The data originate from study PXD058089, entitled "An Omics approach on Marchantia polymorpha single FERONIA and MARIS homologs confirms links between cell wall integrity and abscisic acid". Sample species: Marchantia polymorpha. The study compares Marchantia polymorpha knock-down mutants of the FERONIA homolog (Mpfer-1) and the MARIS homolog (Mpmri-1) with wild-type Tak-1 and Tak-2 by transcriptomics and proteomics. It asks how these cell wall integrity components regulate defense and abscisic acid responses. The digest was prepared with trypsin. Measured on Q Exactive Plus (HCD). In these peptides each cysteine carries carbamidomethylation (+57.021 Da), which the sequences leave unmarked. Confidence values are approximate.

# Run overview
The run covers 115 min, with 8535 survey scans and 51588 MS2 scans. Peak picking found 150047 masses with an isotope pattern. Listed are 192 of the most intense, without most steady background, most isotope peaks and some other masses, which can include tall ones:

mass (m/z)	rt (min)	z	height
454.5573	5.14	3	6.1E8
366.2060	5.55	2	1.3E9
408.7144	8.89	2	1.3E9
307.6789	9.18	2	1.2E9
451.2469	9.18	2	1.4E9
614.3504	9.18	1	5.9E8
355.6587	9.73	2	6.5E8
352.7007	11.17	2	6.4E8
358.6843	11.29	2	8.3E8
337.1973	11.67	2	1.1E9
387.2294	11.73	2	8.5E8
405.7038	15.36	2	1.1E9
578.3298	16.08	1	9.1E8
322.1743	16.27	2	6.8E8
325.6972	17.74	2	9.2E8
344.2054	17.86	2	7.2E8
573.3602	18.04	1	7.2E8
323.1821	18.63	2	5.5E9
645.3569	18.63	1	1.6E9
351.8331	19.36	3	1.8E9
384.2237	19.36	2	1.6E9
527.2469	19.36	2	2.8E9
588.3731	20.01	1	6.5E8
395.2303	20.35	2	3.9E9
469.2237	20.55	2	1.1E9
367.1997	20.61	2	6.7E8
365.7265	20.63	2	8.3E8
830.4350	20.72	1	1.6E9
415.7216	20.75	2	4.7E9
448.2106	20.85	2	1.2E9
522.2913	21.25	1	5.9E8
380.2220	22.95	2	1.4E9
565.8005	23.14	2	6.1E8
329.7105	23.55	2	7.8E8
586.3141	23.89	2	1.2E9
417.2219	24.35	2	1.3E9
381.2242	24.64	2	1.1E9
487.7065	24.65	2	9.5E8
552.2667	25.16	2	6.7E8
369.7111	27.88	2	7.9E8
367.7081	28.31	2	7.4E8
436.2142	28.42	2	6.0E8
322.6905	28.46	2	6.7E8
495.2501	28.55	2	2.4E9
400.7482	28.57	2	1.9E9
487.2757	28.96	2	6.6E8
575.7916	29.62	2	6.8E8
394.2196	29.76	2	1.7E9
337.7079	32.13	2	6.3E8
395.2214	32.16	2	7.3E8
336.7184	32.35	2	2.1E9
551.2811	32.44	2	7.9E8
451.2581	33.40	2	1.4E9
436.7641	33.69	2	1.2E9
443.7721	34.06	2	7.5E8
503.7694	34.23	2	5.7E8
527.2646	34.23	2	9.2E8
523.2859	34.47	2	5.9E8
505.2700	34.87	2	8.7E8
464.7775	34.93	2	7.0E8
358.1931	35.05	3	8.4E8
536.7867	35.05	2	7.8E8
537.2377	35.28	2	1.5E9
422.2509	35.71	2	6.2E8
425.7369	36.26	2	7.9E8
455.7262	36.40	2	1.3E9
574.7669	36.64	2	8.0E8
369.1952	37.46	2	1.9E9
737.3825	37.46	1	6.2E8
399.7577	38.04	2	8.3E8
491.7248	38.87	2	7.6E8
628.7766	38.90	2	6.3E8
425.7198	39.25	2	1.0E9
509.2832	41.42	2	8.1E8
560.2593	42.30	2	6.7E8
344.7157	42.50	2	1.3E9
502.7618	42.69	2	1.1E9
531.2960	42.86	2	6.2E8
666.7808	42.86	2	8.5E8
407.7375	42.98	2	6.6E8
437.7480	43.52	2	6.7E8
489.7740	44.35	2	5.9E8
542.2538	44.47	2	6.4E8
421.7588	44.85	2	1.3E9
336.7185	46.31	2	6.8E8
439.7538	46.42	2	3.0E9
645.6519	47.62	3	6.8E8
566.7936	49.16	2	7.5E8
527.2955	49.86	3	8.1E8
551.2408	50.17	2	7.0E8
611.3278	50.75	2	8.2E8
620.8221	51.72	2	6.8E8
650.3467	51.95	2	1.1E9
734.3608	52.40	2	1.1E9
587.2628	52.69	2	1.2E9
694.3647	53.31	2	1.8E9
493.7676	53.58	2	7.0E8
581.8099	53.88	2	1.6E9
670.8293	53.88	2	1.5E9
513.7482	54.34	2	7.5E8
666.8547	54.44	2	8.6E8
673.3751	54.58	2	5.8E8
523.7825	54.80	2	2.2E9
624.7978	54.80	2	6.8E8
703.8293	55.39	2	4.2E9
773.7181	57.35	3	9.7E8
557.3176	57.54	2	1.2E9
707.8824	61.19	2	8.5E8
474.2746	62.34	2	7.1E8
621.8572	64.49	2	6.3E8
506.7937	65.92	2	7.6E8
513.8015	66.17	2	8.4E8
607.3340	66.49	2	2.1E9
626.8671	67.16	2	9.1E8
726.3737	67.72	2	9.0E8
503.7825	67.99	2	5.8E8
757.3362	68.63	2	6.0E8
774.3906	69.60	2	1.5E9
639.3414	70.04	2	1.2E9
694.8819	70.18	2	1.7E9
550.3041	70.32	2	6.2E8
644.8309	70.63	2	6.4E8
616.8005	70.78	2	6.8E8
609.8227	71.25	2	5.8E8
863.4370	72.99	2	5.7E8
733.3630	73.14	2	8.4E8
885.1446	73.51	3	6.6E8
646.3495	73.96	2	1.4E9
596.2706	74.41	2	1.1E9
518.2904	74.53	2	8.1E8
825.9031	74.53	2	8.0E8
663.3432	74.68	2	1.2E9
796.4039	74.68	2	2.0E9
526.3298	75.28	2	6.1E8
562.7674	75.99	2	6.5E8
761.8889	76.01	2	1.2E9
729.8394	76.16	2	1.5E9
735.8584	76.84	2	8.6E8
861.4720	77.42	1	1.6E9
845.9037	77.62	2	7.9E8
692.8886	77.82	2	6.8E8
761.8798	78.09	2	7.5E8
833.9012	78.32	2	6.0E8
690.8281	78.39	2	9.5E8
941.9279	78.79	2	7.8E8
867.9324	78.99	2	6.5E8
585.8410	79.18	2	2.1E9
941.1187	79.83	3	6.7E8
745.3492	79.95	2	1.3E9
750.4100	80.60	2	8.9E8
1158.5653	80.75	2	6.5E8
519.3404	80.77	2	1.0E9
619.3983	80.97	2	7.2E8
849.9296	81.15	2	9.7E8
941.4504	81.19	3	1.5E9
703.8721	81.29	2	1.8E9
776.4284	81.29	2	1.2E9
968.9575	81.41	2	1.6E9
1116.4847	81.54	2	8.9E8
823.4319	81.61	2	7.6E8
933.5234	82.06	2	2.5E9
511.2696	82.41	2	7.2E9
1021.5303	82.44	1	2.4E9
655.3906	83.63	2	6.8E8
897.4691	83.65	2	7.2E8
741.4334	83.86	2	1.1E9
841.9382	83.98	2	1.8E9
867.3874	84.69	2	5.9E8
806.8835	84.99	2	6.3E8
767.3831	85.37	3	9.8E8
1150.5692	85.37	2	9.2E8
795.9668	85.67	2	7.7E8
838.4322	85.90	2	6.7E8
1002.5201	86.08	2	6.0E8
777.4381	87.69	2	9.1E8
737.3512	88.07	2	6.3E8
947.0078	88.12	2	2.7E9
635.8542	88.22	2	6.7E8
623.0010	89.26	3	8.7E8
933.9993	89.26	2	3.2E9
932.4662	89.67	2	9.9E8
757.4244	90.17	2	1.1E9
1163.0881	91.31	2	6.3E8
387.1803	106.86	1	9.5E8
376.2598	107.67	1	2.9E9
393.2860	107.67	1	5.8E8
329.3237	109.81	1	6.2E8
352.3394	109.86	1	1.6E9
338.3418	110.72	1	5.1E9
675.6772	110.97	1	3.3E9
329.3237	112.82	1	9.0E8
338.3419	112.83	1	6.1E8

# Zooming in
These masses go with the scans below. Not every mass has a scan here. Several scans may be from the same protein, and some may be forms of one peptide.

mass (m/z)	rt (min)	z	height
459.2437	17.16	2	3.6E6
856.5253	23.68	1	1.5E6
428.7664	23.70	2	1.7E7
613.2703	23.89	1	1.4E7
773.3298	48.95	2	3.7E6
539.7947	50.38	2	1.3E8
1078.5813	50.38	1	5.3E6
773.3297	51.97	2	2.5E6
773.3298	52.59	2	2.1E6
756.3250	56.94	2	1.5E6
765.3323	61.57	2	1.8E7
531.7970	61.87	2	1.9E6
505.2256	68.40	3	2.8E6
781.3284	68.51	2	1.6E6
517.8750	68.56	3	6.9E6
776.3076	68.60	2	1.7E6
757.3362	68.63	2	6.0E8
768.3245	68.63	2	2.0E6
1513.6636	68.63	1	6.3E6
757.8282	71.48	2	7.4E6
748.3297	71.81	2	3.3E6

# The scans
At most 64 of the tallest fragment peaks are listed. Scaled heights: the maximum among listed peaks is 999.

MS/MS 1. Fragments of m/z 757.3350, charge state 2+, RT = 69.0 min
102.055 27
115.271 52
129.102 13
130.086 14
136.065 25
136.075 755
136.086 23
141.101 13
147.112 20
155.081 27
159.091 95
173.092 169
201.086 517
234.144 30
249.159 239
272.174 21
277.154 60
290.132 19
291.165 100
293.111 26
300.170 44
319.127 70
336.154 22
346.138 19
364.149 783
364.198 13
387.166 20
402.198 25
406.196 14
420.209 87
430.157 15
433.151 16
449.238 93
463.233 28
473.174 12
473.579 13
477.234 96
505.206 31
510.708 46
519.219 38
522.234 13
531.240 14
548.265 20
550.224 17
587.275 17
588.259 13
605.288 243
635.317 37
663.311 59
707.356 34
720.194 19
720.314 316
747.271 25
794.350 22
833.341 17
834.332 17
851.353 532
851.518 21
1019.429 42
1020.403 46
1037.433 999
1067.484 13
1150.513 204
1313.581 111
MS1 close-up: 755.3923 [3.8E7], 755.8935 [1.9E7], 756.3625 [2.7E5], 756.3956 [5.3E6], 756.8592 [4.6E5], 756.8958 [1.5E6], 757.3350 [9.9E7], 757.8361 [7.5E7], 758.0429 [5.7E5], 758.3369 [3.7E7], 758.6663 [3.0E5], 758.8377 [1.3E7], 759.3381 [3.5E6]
Peak annotations:
102.055  imm. E
129.102  y1-H2O
130.086  y1-NH3
136.075  imm. Y
147.112  y1
159.091  imm. W
173.092  a2
201.086  b2
234.144  y2
249.159  internal YI-CO
272.174  internal IW-CO
277.154  internal YI
291.165  y3
293.111  internal EY
300.170  internal IW
336.154  a3
346.138  b3-H2O
364.149  b3
402.198  y4-H2O
406.196  internal EYI
420.209  y4
430.157  internal DGQE
433.151  internal WMD
449.238  a4
463.233  internal YIW
477.234  b4
510.708  y9-NH3++
519.219  y9++
531.240  y5-NH3
548.265  y5
587.275  y6-H2O
588.259  y6-NH3
605.288  y6
635.317  a5
663.311  b5
720.314  y7
794.350  b6
833.341  y8-H2O
834.332  y8-NH3
851.353  y8
1019.429  y9-H2O
1020.403  y9-NH3
1037.433  y9
1150.513  y10
1313.581  y11
Candidate: AEYIWMDGQEGSK (prob. 0.99)

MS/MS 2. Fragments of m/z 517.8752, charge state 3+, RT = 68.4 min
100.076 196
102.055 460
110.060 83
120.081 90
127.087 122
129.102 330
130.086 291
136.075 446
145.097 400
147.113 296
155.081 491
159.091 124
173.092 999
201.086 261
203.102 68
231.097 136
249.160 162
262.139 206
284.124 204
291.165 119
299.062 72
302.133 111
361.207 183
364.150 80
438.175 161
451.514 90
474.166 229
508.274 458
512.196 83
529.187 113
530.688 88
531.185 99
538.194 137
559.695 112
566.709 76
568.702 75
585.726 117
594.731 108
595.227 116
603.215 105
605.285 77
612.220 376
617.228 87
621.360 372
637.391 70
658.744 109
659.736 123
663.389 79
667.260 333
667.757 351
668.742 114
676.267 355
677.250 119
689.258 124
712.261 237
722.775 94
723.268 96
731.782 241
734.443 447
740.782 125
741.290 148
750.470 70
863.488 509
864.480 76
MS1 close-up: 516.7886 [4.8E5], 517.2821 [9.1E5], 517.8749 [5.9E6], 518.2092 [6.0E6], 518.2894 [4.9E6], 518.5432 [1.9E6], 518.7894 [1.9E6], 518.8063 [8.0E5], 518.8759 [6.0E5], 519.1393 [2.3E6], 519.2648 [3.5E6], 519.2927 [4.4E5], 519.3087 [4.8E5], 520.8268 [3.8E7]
Relative to scan 1, this peptide measures about 37.95 Da heavier. Recurring here: that scan's b2, b3, y1, y3 and y6. Moved by the same mass, divided by the ion's charge: scan 1's y9++ to 538.194.
Peak annotations:
102.055  imm. E
129.102  y1-H2O
130.086  y1-NH3
136.075  imm. Y
147.113  y1
159.091  imm. W
173.092  a2
201.086  b2
291.165  y3
364.150  b3
512.196  parent-NH3+++
529.187  y9-H2O++
538.194  y9++
585.726  y10-H2O++
594.731  y10++
605.285  y6
667.260  y11-H2O++
667.757  y11-NH3++
676.267  y11++
731.782  y12-H2O++
740.782  y12++
741.290  y12++ isotope
Candidate: AEYIWMDGQEGSK plus a calcium ion in place of two protons (+37.947 Da), site not determined (prob. 0.90)

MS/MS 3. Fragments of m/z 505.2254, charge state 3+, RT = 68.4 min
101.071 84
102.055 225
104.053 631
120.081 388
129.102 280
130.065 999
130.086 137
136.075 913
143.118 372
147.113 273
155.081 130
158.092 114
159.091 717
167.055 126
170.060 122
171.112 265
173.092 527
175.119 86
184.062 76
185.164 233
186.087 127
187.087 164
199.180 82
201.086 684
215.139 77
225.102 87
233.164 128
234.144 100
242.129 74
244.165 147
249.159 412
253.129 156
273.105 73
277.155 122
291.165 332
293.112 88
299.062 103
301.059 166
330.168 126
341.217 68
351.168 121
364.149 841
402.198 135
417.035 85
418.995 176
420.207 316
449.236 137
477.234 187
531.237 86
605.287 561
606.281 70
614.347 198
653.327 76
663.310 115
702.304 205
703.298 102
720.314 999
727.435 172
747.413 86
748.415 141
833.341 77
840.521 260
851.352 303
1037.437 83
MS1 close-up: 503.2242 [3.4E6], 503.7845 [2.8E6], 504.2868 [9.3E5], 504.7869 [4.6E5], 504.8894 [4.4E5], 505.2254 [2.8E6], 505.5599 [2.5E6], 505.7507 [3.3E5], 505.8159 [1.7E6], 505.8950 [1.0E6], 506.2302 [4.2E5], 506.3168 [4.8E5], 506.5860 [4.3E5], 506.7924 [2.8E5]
Same neutral mass as scan 1, at another charge. Recurring here: that scan's y1, y2, y3, y4, y6, y7, y8 and y9.
Peak annotations:
101.071  imm. Q
102.055  imm. E
104.053  imm. M
129.102  y1-H2O
130.086  y1-NH3
136.075  imm. Y
147.113  y1
158.092  internal GQ-CO
159.091  imm. W
173.092  a2
186.087  internal GQ
201.086  b2
234.144  y2
249.159  internal YI-CO
277.155  internal YI
291.165  y3
293.112  internal EY
364.149  b3
402.198  y4-H2O
420.207  y4
449.236  a4
477.234  b4
531.237  y5-NH3
605.287  y6
663.310  b5
702.304  y7-H2O
720.314  y7
833.341  y8-H2O
851.352  y8
1037.437  y9
Candidate: AEYIWMDGQEGSK (prob. 0.99)

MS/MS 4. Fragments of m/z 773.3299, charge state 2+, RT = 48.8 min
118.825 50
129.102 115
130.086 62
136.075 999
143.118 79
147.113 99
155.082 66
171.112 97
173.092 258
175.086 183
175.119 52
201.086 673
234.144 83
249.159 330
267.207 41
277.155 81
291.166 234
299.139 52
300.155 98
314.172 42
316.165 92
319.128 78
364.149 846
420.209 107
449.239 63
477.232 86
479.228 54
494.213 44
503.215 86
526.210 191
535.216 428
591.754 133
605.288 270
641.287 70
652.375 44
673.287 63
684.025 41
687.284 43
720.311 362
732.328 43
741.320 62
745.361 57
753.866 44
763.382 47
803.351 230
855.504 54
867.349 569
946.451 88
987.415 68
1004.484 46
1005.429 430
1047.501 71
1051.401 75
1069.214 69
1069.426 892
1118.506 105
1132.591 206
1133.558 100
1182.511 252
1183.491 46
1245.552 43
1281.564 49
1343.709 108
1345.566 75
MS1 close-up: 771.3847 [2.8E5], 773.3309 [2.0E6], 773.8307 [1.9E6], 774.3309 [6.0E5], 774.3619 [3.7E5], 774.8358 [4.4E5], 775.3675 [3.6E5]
Against scan 1, this peptide measures about 31.99 Da heavier. Shared peaks include scan 1's b3, b4, y1, y2, y3, y4, y6 and y7. Moved by the same mass, divided by the ion's charge: that scan's y9 to 1069.426, y9++ to 535.216, y10 to 1182.511, y11 to 1345.566.
Peak annotations:
129.102  y1-H2O
130.086  y1-NH3
136.075  imm. Y
147.113  y1
173.092  a2
201.086  b2
234.144  y2
249.159  internal YI-CO
277.155  internal YI
291.166  y3
316.165  internal IW(+15.99)
364.149  b3
420.209  y4
449.239  a4
477.232  b4
479.228  internal YIW(+15.99)
503.215  y9-CH4SO++
526.210  y9-H2O++
535.216  y9++
591.754  y10++
605.288  y6
641.287  y11-CH4SO++
673.287  y11++
720.311  y7
803.351  y8-CH4SO
867.349  y8
1005.429  y9-CH4SO
1051.401  y9-H2O
1069.426  y9
1118.506  y10-CH4SO
1182.511  y10
1281.564  y11-CH4SO
1345.566  y11
Candidate: AEYIW(+15.99)M(+15.99)DGQEGSK (prob. 0.90)

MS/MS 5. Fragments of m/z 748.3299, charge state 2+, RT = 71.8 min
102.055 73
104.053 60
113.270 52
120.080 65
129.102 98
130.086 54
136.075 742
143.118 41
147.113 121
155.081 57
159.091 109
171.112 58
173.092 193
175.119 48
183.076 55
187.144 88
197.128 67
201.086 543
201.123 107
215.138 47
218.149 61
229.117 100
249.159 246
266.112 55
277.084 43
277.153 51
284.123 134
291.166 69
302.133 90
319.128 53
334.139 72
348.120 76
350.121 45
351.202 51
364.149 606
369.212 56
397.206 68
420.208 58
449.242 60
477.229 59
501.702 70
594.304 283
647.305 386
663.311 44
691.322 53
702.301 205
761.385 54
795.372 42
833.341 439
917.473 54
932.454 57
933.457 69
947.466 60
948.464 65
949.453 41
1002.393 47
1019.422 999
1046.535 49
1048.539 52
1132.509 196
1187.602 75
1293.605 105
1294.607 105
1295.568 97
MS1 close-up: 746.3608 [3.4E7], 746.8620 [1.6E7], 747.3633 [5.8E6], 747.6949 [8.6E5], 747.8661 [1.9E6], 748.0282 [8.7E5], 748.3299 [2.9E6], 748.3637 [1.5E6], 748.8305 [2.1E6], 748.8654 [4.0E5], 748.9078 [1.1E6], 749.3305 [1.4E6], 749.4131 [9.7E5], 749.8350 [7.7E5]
Compared with scan 3, this peptide measures about 18.01 Da lighter. The peaks in common include scan 3's b2, b3, b4, b5, y1, y3 and y4. Moved by the same mass: that scan's y7 to 702.301, y8 to 833.341, y9 to 1019.422.
Peak annotations:
102.055  imm. E
104.053  imm. M
129.102  y1-H2O
130.086  y1-NH3
136.075  imm. Y
147.113  y1
159.091  imm. W
173.092  a2
183.076  b2-H2O
201.086  b2
249.159  internal YI-CO
277.153  internal YI
291.166  y3
364.149  b3
420.208  y4
477.229  b4
501.702  y9-NH3++
663.311  b5
702.301  y7
833.341  y8
1002.393  y9-NH3
1019.422  y9
1132.509  y10
1295.568  y11
Candidate: AEYIWMD(-18.01)GQEGSK (prob. 0.85)

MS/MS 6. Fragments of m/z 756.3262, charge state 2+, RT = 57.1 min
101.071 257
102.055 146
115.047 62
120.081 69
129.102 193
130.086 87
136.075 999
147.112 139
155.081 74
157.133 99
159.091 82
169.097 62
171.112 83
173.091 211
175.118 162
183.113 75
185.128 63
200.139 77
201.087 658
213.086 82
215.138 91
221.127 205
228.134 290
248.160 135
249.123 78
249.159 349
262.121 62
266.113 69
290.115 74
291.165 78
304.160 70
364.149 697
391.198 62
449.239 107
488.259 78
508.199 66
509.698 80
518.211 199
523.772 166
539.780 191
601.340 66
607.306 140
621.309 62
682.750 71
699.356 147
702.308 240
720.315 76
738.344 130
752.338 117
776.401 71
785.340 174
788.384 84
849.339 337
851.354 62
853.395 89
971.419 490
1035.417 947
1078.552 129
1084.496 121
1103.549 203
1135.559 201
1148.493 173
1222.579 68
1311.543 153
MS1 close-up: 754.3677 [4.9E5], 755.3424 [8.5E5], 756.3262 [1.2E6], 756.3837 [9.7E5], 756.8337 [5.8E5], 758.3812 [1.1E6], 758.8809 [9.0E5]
Relative to scan 5, this peptide measures about 15.99 Da heavier. Recurring here: that scan's b2, b3, y1, y3 and y7. Moved by the same mass: scan 5's y8 to 849.339, y9 to 1035.417, y10 to 1148.493.
Peak annotations:
101.071  imm. Q
102.055  imm. E
129.102  y1-H2O
130.086  y1-NH3
136.075  imm. Y
147.112  y1
159.091  imm. W
173.091  a2
201.087  b2
291.165  y3
364.149  b3
509.698  y9-NH3++
518.211  y9++
702.308  y7
785.340  y8-CH4SO
849.339  y8
971.419  y9-CH4SO
1035.417  y9
1084.496  y10-CH4SO
1148.493  y10
Candidate: AEYIWM(+15.99)D(-18.01)GQEGSK (prob. 0.65); AEYIWM(+15.99)DGQE(-18.01)GSK (prob. 0.20)

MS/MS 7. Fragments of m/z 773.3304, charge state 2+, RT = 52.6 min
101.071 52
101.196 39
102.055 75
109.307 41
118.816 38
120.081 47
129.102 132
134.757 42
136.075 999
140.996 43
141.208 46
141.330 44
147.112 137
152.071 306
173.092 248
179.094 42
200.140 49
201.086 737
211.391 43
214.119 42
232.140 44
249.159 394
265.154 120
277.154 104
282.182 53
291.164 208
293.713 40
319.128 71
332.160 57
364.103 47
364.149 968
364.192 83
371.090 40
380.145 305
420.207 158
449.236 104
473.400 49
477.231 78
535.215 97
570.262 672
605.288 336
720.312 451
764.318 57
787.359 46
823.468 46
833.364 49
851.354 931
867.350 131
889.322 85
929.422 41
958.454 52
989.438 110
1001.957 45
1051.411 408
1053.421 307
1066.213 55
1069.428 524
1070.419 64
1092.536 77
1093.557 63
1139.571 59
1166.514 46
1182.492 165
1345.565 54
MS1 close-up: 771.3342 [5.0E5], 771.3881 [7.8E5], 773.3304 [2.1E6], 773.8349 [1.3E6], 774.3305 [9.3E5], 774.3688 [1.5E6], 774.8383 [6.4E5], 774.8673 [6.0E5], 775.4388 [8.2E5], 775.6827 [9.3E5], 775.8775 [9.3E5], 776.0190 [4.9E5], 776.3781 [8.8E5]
Compared with scan 1, the neutral mass is about 31.99 Da heavier. Recurring here: scan 1's b3, b4, y1, y3, y4, y6, y7 and y8. Moved by the same mass, divided by the ion's charge: scan 1's y9 to 1069.428, y9++ to 535.215, y11 to 1345.565.
Peak annotations:
101.071  imm. Q
102.055  imm. E
129.102  y1-H2O
136.075  imm. Y
147.112  y1
173.092  a2
201.086  b2
249.159  internal YI-CO
277.154  internal YI
291.164  y3
332.160  internal IW(+31.99)
364.149  b3
420.207  y4
449.236  a4
477.231  b4
535.215  y9++
605.288  y6
720.312  y7
764.318  parent-H2O++
851.354  y8
1051.411  y9-H2O
1069.428  y9
1345.565  y11
Candidate: AEYIW(+31.99)MDGQEGSK (prob. 0.90)

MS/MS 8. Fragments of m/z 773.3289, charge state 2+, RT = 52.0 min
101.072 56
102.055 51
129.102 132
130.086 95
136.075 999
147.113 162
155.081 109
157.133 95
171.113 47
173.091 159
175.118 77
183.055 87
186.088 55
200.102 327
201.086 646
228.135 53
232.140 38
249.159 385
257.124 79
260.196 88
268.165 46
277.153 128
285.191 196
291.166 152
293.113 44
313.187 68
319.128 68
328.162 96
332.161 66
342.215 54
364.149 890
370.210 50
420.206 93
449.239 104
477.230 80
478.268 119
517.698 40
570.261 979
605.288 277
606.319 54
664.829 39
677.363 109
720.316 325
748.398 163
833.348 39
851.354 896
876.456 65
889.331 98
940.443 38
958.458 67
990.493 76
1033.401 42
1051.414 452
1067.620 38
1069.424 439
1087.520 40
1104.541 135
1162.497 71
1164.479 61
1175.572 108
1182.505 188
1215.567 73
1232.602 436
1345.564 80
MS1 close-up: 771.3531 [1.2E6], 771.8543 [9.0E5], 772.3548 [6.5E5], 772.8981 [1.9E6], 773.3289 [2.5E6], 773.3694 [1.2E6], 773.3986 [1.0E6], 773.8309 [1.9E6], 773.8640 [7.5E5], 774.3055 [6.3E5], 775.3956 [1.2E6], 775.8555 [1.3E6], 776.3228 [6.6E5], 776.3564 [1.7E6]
Same precursor as scan 7. Shared peaks include that scan's y1, y3, y4, y6, y7, y8, y9 and y11.
Peak annotations:
101.072  imm. Q
102.055  imm. E
129.102  y1-H2O
130.086  y1-NH3
136.075  imm. Y
147.113  y1
173.091  a2
186.088  internal GQ
201.086  b2
249.159  internal YI-CO
277.153  internal YI
291.166  y3
293.113  internal EY
332.161  internal IW(+31.99)
364.149  b3
420.206  y4
449.239  a4
477.230  b4
605.288  y6
720.316  y7
833.348  y8-H2O
851.354  y8
1051.414  y9-H2O
1069.424  y9
1182.505  y10
1345.564  y11
Candidate: AEYIW(+31.99)MDGQEGSK (prob. 0.90)

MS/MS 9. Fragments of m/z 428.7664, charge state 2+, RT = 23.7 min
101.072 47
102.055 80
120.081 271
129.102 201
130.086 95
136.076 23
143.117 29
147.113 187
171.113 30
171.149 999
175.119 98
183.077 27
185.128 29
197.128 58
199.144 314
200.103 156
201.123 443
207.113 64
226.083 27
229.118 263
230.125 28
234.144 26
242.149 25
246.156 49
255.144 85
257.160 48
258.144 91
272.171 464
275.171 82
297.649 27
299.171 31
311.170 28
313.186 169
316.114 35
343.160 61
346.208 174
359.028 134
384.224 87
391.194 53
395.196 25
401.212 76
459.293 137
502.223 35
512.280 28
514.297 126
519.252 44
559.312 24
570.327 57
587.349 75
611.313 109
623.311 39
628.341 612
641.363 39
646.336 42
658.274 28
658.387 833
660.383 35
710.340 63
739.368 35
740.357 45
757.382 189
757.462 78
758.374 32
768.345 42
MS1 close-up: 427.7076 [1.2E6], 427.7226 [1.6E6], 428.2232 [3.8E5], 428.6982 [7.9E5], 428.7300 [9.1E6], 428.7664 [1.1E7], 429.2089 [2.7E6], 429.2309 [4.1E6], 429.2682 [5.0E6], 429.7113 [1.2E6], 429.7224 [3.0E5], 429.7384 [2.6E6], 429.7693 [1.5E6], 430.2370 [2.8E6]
Peak annotations:
101.072  imm. Q
129.102  y1-H2O
130.086  y1-NH3
147.113  y1
171.149  a2
199.144  b2
257.160  y2-H2O
258.144  y2-NH3
275.171  y2
299.171  internal VAQ
313.186  internal AQL
346.208  y3
384.224  internal AQLA
459.293  y4
570.327  y5-NH3
587.349  y5
641.363  y6-NH3
658.387  y6
757.462  y7
Candidate: VVAQLAQK (prob. 0.99)
Likely co-fragmented peptide: VENLEPR (2+, m/z 428.73): y1 175.119, b2 229.118, y2 272.171, b3 343.160, y3 401.212, y4 514.297, y5 628.341, y6 757.382

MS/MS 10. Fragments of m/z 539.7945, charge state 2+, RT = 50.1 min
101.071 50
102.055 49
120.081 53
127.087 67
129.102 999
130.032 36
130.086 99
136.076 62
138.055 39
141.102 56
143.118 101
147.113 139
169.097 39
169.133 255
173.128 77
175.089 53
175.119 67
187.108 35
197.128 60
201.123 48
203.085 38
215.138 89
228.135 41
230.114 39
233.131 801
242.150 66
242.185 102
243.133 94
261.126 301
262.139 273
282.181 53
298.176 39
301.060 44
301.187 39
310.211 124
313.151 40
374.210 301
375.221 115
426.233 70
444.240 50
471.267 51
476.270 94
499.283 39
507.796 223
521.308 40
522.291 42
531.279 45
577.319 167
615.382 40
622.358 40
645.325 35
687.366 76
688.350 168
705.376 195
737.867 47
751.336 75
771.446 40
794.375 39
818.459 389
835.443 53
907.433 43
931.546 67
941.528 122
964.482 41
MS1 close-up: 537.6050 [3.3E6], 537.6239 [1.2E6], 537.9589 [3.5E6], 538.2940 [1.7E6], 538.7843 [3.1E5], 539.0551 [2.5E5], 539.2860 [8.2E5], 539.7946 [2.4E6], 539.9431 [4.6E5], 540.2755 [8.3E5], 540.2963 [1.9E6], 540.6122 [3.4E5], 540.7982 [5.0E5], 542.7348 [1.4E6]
Peak annotations:
101.071  imm. Q
197.128  b2-CH4SO
215.138  internal TL
230.114  internal QT
233.131  a2
242.150  internal IQ
242.185  internal LK
261.126  b2
262.139  y2
310.211  b3-CH4SO
374.210  b3
375.221  y3
476.270  y4
507.796  parent-CH4SO++
531.279  parent-NH3++
577.319  y5
687.366  y6-H2O
688.350  y6-NH3
705.376  y6
818.459  y7
931.546  y8
Candidate: M(+15.99)LIQTTLKD (prob. 0.99)

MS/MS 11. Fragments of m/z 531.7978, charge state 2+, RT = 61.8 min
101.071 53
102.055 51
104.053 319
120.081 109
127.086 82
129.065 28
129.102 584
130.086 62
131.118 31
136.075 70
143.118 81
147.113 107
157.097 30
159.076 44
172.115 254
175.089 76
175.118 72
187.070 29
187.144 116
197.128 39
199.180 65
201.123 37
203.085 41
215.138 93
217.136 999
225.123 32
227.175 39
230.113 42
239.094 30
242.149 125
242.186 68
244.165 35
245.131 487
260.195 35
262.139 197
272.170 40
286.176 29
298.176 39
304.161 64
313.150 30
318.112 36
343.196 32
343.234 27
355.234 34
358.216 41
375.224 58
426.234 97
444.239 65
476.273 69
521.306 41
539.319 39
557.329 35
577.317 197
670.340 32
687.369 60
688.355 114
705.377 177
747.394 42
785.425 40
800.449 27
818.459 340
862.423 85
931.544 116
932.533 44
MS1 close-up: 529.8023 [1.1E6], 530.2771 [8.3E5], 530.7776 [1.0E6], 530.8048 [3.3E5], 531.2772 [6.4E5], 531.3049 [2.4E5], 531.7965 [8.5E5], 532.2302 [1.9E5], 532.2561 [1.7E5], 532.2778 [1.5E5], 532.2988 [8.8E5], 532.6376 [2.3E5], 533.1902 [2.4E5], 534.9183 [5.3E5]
Compared with scan 10, the neutral mass is about 15.99 Da lighter. Shared peaks include scan 10's y2, y3, y4, y5, y6, y7 and y8. Shifted by that mass: that scan's b2 to 245.131, b3 to 358.216.
Peak annotations:
101.071  imm. Q
104.053  imm. M
187.144  internal TL-CO
197.128  internal TL-H2O
199.180  internal LI-CO
215.138  internal TL
217.136  a2
227.175  internal LI
230.113  internal QT
242.149  internal IQ
242.186  internal LK
245.131  b2
262.139  y2
343.196  internal IQT
343.234  internal TLK
355.234  internal LIQ
358.216  b3
375.224  y3
476.273  y4
577.317  y5
687.369  y6-H2O
688.355  y6-NH3
705.377  y6
800.449  y7-H2O
818.459  y7
931.544  y8
Candidate: MLIQTTLKD (prob. 0.99)

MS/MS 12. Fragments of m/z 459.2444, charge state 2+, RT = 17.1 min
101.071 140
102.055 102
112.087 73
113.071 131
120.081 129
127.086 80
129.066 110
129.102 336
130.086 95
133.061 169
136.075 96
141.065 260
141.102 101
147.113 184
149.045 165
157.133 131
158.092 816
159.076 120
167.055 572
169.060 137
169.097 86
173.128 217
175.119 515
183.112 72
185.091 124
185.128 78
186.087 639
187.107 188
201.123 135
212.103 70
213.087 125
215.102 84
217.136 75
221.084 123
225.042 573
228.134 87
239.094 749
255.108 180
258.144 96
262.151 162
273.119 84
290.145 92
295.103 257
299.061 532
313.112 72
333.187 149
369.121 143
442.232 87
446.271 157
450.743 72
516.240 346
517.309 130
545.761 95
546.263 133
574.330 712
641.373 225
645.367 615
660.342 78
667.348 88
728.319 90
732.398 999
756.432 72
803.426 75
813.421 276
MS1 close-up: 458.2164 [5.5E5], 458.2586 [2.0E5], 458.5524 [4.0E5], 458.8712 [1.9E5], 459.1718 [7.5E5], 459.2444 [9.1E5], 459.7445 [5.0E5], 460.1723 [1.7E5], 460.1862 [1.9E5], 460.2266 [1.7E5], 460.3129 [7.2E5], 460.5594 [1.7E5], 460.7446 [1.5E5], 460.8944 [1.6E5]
Peak annotations:
112.087  imm. R-NH3
158.092  a2
169.060  b2-NH3
175.119  y1
186.087  b2
255.108  b3-H2O
262.151  y2
273.119  b3
333.187  y3
446.271  y4
517.309  y5
574.330  y6
645.367  y7
732.398  y8
Candidate: NASAGALASR (prob. 0.99)

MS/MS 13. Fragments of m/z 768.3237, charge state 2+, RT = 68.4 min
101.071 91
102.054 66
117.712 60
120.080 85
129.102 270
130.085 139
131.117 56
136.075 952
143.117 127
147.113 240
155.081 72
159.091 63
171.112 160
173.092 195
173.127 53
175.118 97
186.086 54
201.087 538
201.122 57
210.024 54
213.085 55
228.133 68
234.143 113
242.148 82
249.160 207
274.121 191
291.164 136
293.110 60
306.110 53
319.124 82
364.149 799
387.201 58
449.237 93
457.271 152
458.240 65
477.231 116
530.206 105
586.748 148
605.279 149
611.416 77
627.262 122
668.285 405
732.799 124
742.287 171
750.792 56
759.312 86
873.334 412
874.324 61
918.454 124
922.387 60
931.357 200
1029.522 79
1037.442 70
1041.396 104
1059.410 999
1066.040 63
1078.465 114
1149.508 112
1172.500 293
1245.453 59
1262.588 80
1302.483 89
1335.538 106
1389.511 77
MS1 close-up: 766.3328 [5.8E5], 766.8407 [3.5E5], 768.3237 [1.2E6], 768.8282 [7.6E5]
Compared with scan 1, this peptide measures about 21.98 Da heavier. Recurring here: that scan's b2, b3, b4, y1, y2, y3 and y6. Moved by the same mass, divided by the ion's charge: that scan's y7 to 742.287, y8 to 873.334, y9 to 1059.410, y9++ to 530.206, y10 to 1172.500.
Peak annotations:
101.071  imm. Q
102.054  imm. E
129.102  y1-H2O
130.085  y1-NH3
136.075  imm. Y
147.113  y1
159.091  imm. W
173.092  a2
186.086  internal GQ
201.087  b2
234.143  y2
291.164  y3
293.110  internal EY
364.149  b3
449.237  a4
477.231  b4
530.206  y9++
586.748  y10++
605.279  y6
668.285  y11++
732.799  y12++
742.287  y7
759.312  parent-H2O++
873.334  y8
931.357  b7
1041.396  y9-H2O
1059.410  y9
1172.500  y10
1245.453  b10
1302.483  b11
1335.538  y11
1389.511  b12
Candidate: AEYIWMDGQEGSK with a sodium ion in place of a proton (+21.982 Da); the site is not settled (prob. 0.90)

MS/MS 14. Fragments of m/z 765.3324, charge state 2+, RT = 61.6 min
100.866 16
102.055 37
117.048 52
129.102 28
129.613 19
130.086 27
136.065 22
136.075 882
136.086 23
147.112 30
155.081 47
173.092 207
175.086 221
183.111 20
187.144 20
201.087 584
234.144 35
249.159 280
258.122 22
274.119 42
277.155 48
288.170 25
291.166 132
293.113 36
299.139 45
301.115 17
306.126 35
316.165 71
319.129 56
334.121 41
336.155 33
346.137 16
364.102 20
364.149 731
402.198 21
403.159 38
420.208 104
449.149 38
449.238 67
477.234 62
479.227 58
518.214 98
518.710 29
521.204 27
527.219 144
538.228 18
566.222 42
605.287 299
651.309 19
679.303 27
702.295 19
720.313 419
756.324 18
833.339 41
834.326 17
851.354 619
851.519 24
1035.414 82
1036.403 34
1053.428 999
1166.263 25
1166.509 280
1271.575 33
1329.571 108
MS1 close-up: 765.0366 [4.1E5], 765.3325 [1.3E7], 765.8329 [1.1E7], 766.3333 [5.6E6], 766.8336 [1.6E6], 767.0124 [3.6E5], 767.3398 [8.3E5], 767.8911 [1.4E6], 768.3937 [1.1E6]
Compared with scan 4, this peptide measures about 15.99 Da lighter. Shared peaks include that scan's b3, b4, y1, y2, y3, y4, y6 and y7. Shifted by that mass, divided by the ion's charge: scan 4's y8 to 851.354, y9 to 1053.428, y9++ to 527.219, y10 to 1166.509, y11 to 1329.571.
Peak annotations:
102.055  imm. E
129.102  y1-H2O
130.086  y1-NH3
136.075  imm. Y
147.112  y1
173.092  a2
201.087  b2
234.144  y2
249.159  internal YI-CO
277.155  internal YI
288.170  internal IW(+15.99)-CO
291.166  y3
293.113  internal EY
301.115  internal DGQ
306.126  internal W(+15.99)M-CO
316.165  internal IW(+15.99)
334.121  internal W(+15.99)M
336.155  a3
346.137  b3-H2O
364.149  b3
402.198  y4-H2O
420.208  y4
449.149  internal W(+15.99)MD
449.238  a4
477.234  b4
479.227  internal YIW(+15.99)
518.214  y9-H2O++
527.219  y9++
605.287  y6
651.309  a5
679.303  b5
720.313  y7
756.324  parent-H2O++
833.339  y8-H2O
834.326  y8-NH3
851.354  y8
1035.414  y9-H2O
1036.403  y9-NH3
1053.428  y9
1166.509  y10
1329.571  y11
Candidate: AEYIW(+15.99)MDGQEGSK (prob. 0.98)

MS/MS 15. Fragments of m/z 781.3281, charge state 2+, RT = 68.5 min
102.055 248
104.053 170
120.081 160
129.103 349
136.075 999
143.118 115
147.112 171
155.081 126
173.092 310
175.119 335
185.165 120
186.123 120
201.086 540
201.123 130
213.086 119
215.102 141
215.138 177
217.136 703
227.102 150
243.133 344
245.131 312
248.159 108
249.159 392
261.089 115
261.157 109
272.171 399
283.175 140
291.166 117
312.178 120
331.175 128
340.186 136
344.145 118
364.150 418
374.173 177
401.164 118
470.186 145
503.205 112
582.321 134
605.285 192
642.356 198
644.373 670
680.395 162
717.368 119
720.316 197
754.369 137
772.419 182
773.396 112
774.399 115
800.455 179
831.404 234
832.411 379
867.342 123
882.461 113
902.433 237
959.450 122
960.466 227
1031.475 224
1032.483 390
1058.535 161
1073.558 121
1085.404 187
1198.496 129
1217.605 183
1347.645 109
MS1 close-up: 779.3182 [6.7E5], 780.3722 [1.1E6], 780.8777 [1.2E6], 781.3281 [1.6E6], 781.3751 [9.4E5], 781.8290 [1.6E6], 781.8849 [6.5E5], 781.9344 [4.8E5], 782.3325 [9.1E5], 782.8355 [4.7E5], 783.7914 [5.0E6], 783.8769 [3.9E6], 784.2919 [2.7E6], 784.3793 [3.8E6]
Compared with scan 7, the neutral mass is about 16.00 Da heavier. Shared peaks include that scan's b2, b3, y1, y3, y6 and y7. Moved by the same mass: scan 7's y8 to 867.342, y9 to 1085.404.
Peak annotations:
102.055  imm. E
104.053  imm. M
129.103  y1-H2O
136.075  imm. Y
147.112  y1
173.092  a2
201.086  b2
291.166  y3
364.150  b3
605.285  y6
720.316  y7
867.342  y8
1085.404  y9
1198.496  y10
Candidate: AEYIW(+31.99)M(+15.99)DGQEGSK (prob. 0.90)

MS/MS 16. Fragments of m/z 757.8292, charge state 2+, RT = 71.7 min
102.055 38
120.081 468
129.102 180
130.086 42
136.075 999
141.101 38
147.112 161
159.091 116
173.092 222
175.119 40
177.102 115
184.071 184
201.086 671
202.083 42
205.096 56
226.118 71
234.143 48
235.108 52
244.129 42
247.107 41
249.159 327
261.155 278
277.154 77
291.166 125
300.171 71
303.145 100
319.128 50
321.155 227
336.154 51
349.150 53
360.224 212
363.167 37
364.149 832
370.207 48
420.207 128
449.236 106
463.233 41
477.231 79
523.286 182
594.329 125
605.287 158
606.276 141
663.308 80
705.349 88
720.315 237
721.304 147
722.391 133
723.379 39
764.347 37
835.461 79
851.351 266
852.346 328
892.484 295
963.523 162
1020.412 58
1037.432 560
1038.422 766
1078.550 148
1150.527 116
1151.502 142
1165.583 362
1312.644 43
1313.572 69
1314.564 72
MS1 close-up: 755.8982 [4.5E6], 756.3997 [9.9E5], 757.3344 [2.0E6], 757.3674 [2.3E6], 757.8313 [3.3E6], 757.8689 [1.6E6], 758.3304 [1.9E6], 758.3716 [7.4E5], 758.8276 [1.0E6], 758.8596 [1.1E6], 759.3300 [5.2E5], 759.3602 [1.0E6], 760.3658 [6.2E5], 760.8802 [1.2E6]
Compared with scan 1, this peptide measures about 0.99 Da heavier. Recurring here: scan 1's b2, b3, b4, b5, y1, y2, y3 and y4. Moved by the same mass: scan 1's y6 to 606.276, y7 to 721.304, y8 to 852.346, y9 to 1038.422, y10 to 1151.502.
Peak annotations:
102.055  imm. E
129.102  y1-H2O
130.086  y1-NH3
136.075  imm. Y
147.112  y1
159.091  imm. W
173.092  a2
201.086  b2
234.143  y2
249.159  internal YI-CO
277.154  internal YI
291.166  y3
300.171  internal IW
336.154  a3
364.149  b3
420.207  y4
449.236  a4
463.233  internal YIW
477.231  b4
606.276  y6
663.308  b5
721.304  y7
852.346  y8
1020.412  y9-H2O
1038.422  y9
1151.502  y10
1314.564  y11
Candidate: AEYIWMDGQ(+0.98)EGSK (prob. 0.65); AEYIWMDGQEGSK as its M+1 isotope (prob. 0.20)

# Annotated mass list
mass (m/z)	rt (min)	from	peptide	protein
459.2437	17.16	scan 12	NASAGALASR	Glutamine synthetase (A0AAF6ATS9)
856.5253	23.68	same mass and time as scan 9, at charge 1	VVAQLAQK	Glutamine synthetase (A0AAF6ATS9)
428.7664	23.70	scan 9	VVAQLAQK	Glutamine synthetase (A0AAF6ATS9)
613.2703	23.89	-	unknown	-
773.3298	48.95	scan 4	AEYIW(+15.99)M(+15.99)DGQEGSK	Glutamine synthetase (A0AAF6ATS9)
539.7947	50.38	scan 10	M(+15.99)LIQTTLKD	Glutamine synthetase (A0AAF6ATS9)
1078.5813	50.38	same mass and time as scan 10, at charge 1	M(+15.99)LIQTTLKD	Glutamine synthetase (A0AAF6ATS9)
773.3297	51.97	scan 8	AEYIW(+31.99)MDGQEGSK	Glutamine synthetase (A0AAF6ATS9)
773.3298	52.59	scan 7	AEYIW(+31.99)MDGQEGSK	Glutamine synthetase (A0AAF6ATS9)
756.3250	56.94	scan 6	AEYIWM(+15.99)D(-18.01)GQEGSK (site uncertain)	Glutamine synthetase (A0AAF6ATS9)
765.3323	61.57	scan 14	AEYIW(+15.99)MDGQEGSK	Glutamine synthetase (A0AAF6ATS9)
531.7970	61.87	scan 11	MLIQTTLKD	Glutamine synthetase (A0AAF6ATS9)
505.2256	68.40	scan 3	AEYIWMDGQEGSK	Glutamine synthetase (A0AAF6ATS9)
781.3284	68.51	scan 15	AEYIW(+31.99)M(+15.99)DGQEGSK	Glutamine synthetase (A0AAF6ATS9)
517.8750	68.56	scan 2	AEYIWMDGQEGSK with a calcium ion in place of two protons (+37.947 Da) (unlocalised)	Glutamine synthetase (A0AAF6ATS9)
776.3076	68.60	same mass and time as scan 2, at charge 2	AEYIWMDGQEGSK plus a calcium ion in place of two protons (+37.947 Da), site not determined	Glutamine synthetase (A0AAF6ATS9)
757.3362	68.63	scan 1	AEYIWMDGQEGSK	Glutamine synthetase (A0AAF6ATS9)
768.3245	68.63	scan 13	AEYIWMDGQEGSK with a sodium ion in place of a proton (+21.982 Da) (unlocalised)	Glutamine synthetase (A0AAF6ATS9)
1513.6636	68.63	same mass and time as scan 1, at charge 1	AEYIWMDGQEGSK	Glutamine synthetase (A0AAF6ATS9)
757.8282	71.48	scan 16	AEYIWMDGQ(+0.98)EGSK (uncertain)	Glutamine synthetase (A0AAF6ATS9)
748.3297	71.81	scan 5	AEYIWMD(-18.01)GQEGSK	Glutamine synthetase (A0AAF6ATS9)

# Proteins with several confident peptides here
- Scans 1, 2, 3, 4, 5, 6, 7, 8, 9, 10, 11, 12, 13, 14, 15 and 16: 4 peptides of Glutamine synthetase (Mp_1g24330, A0AAF6ATS9). These scans cover residues 48-57, 83-103 and 422-430 of its 430 residues.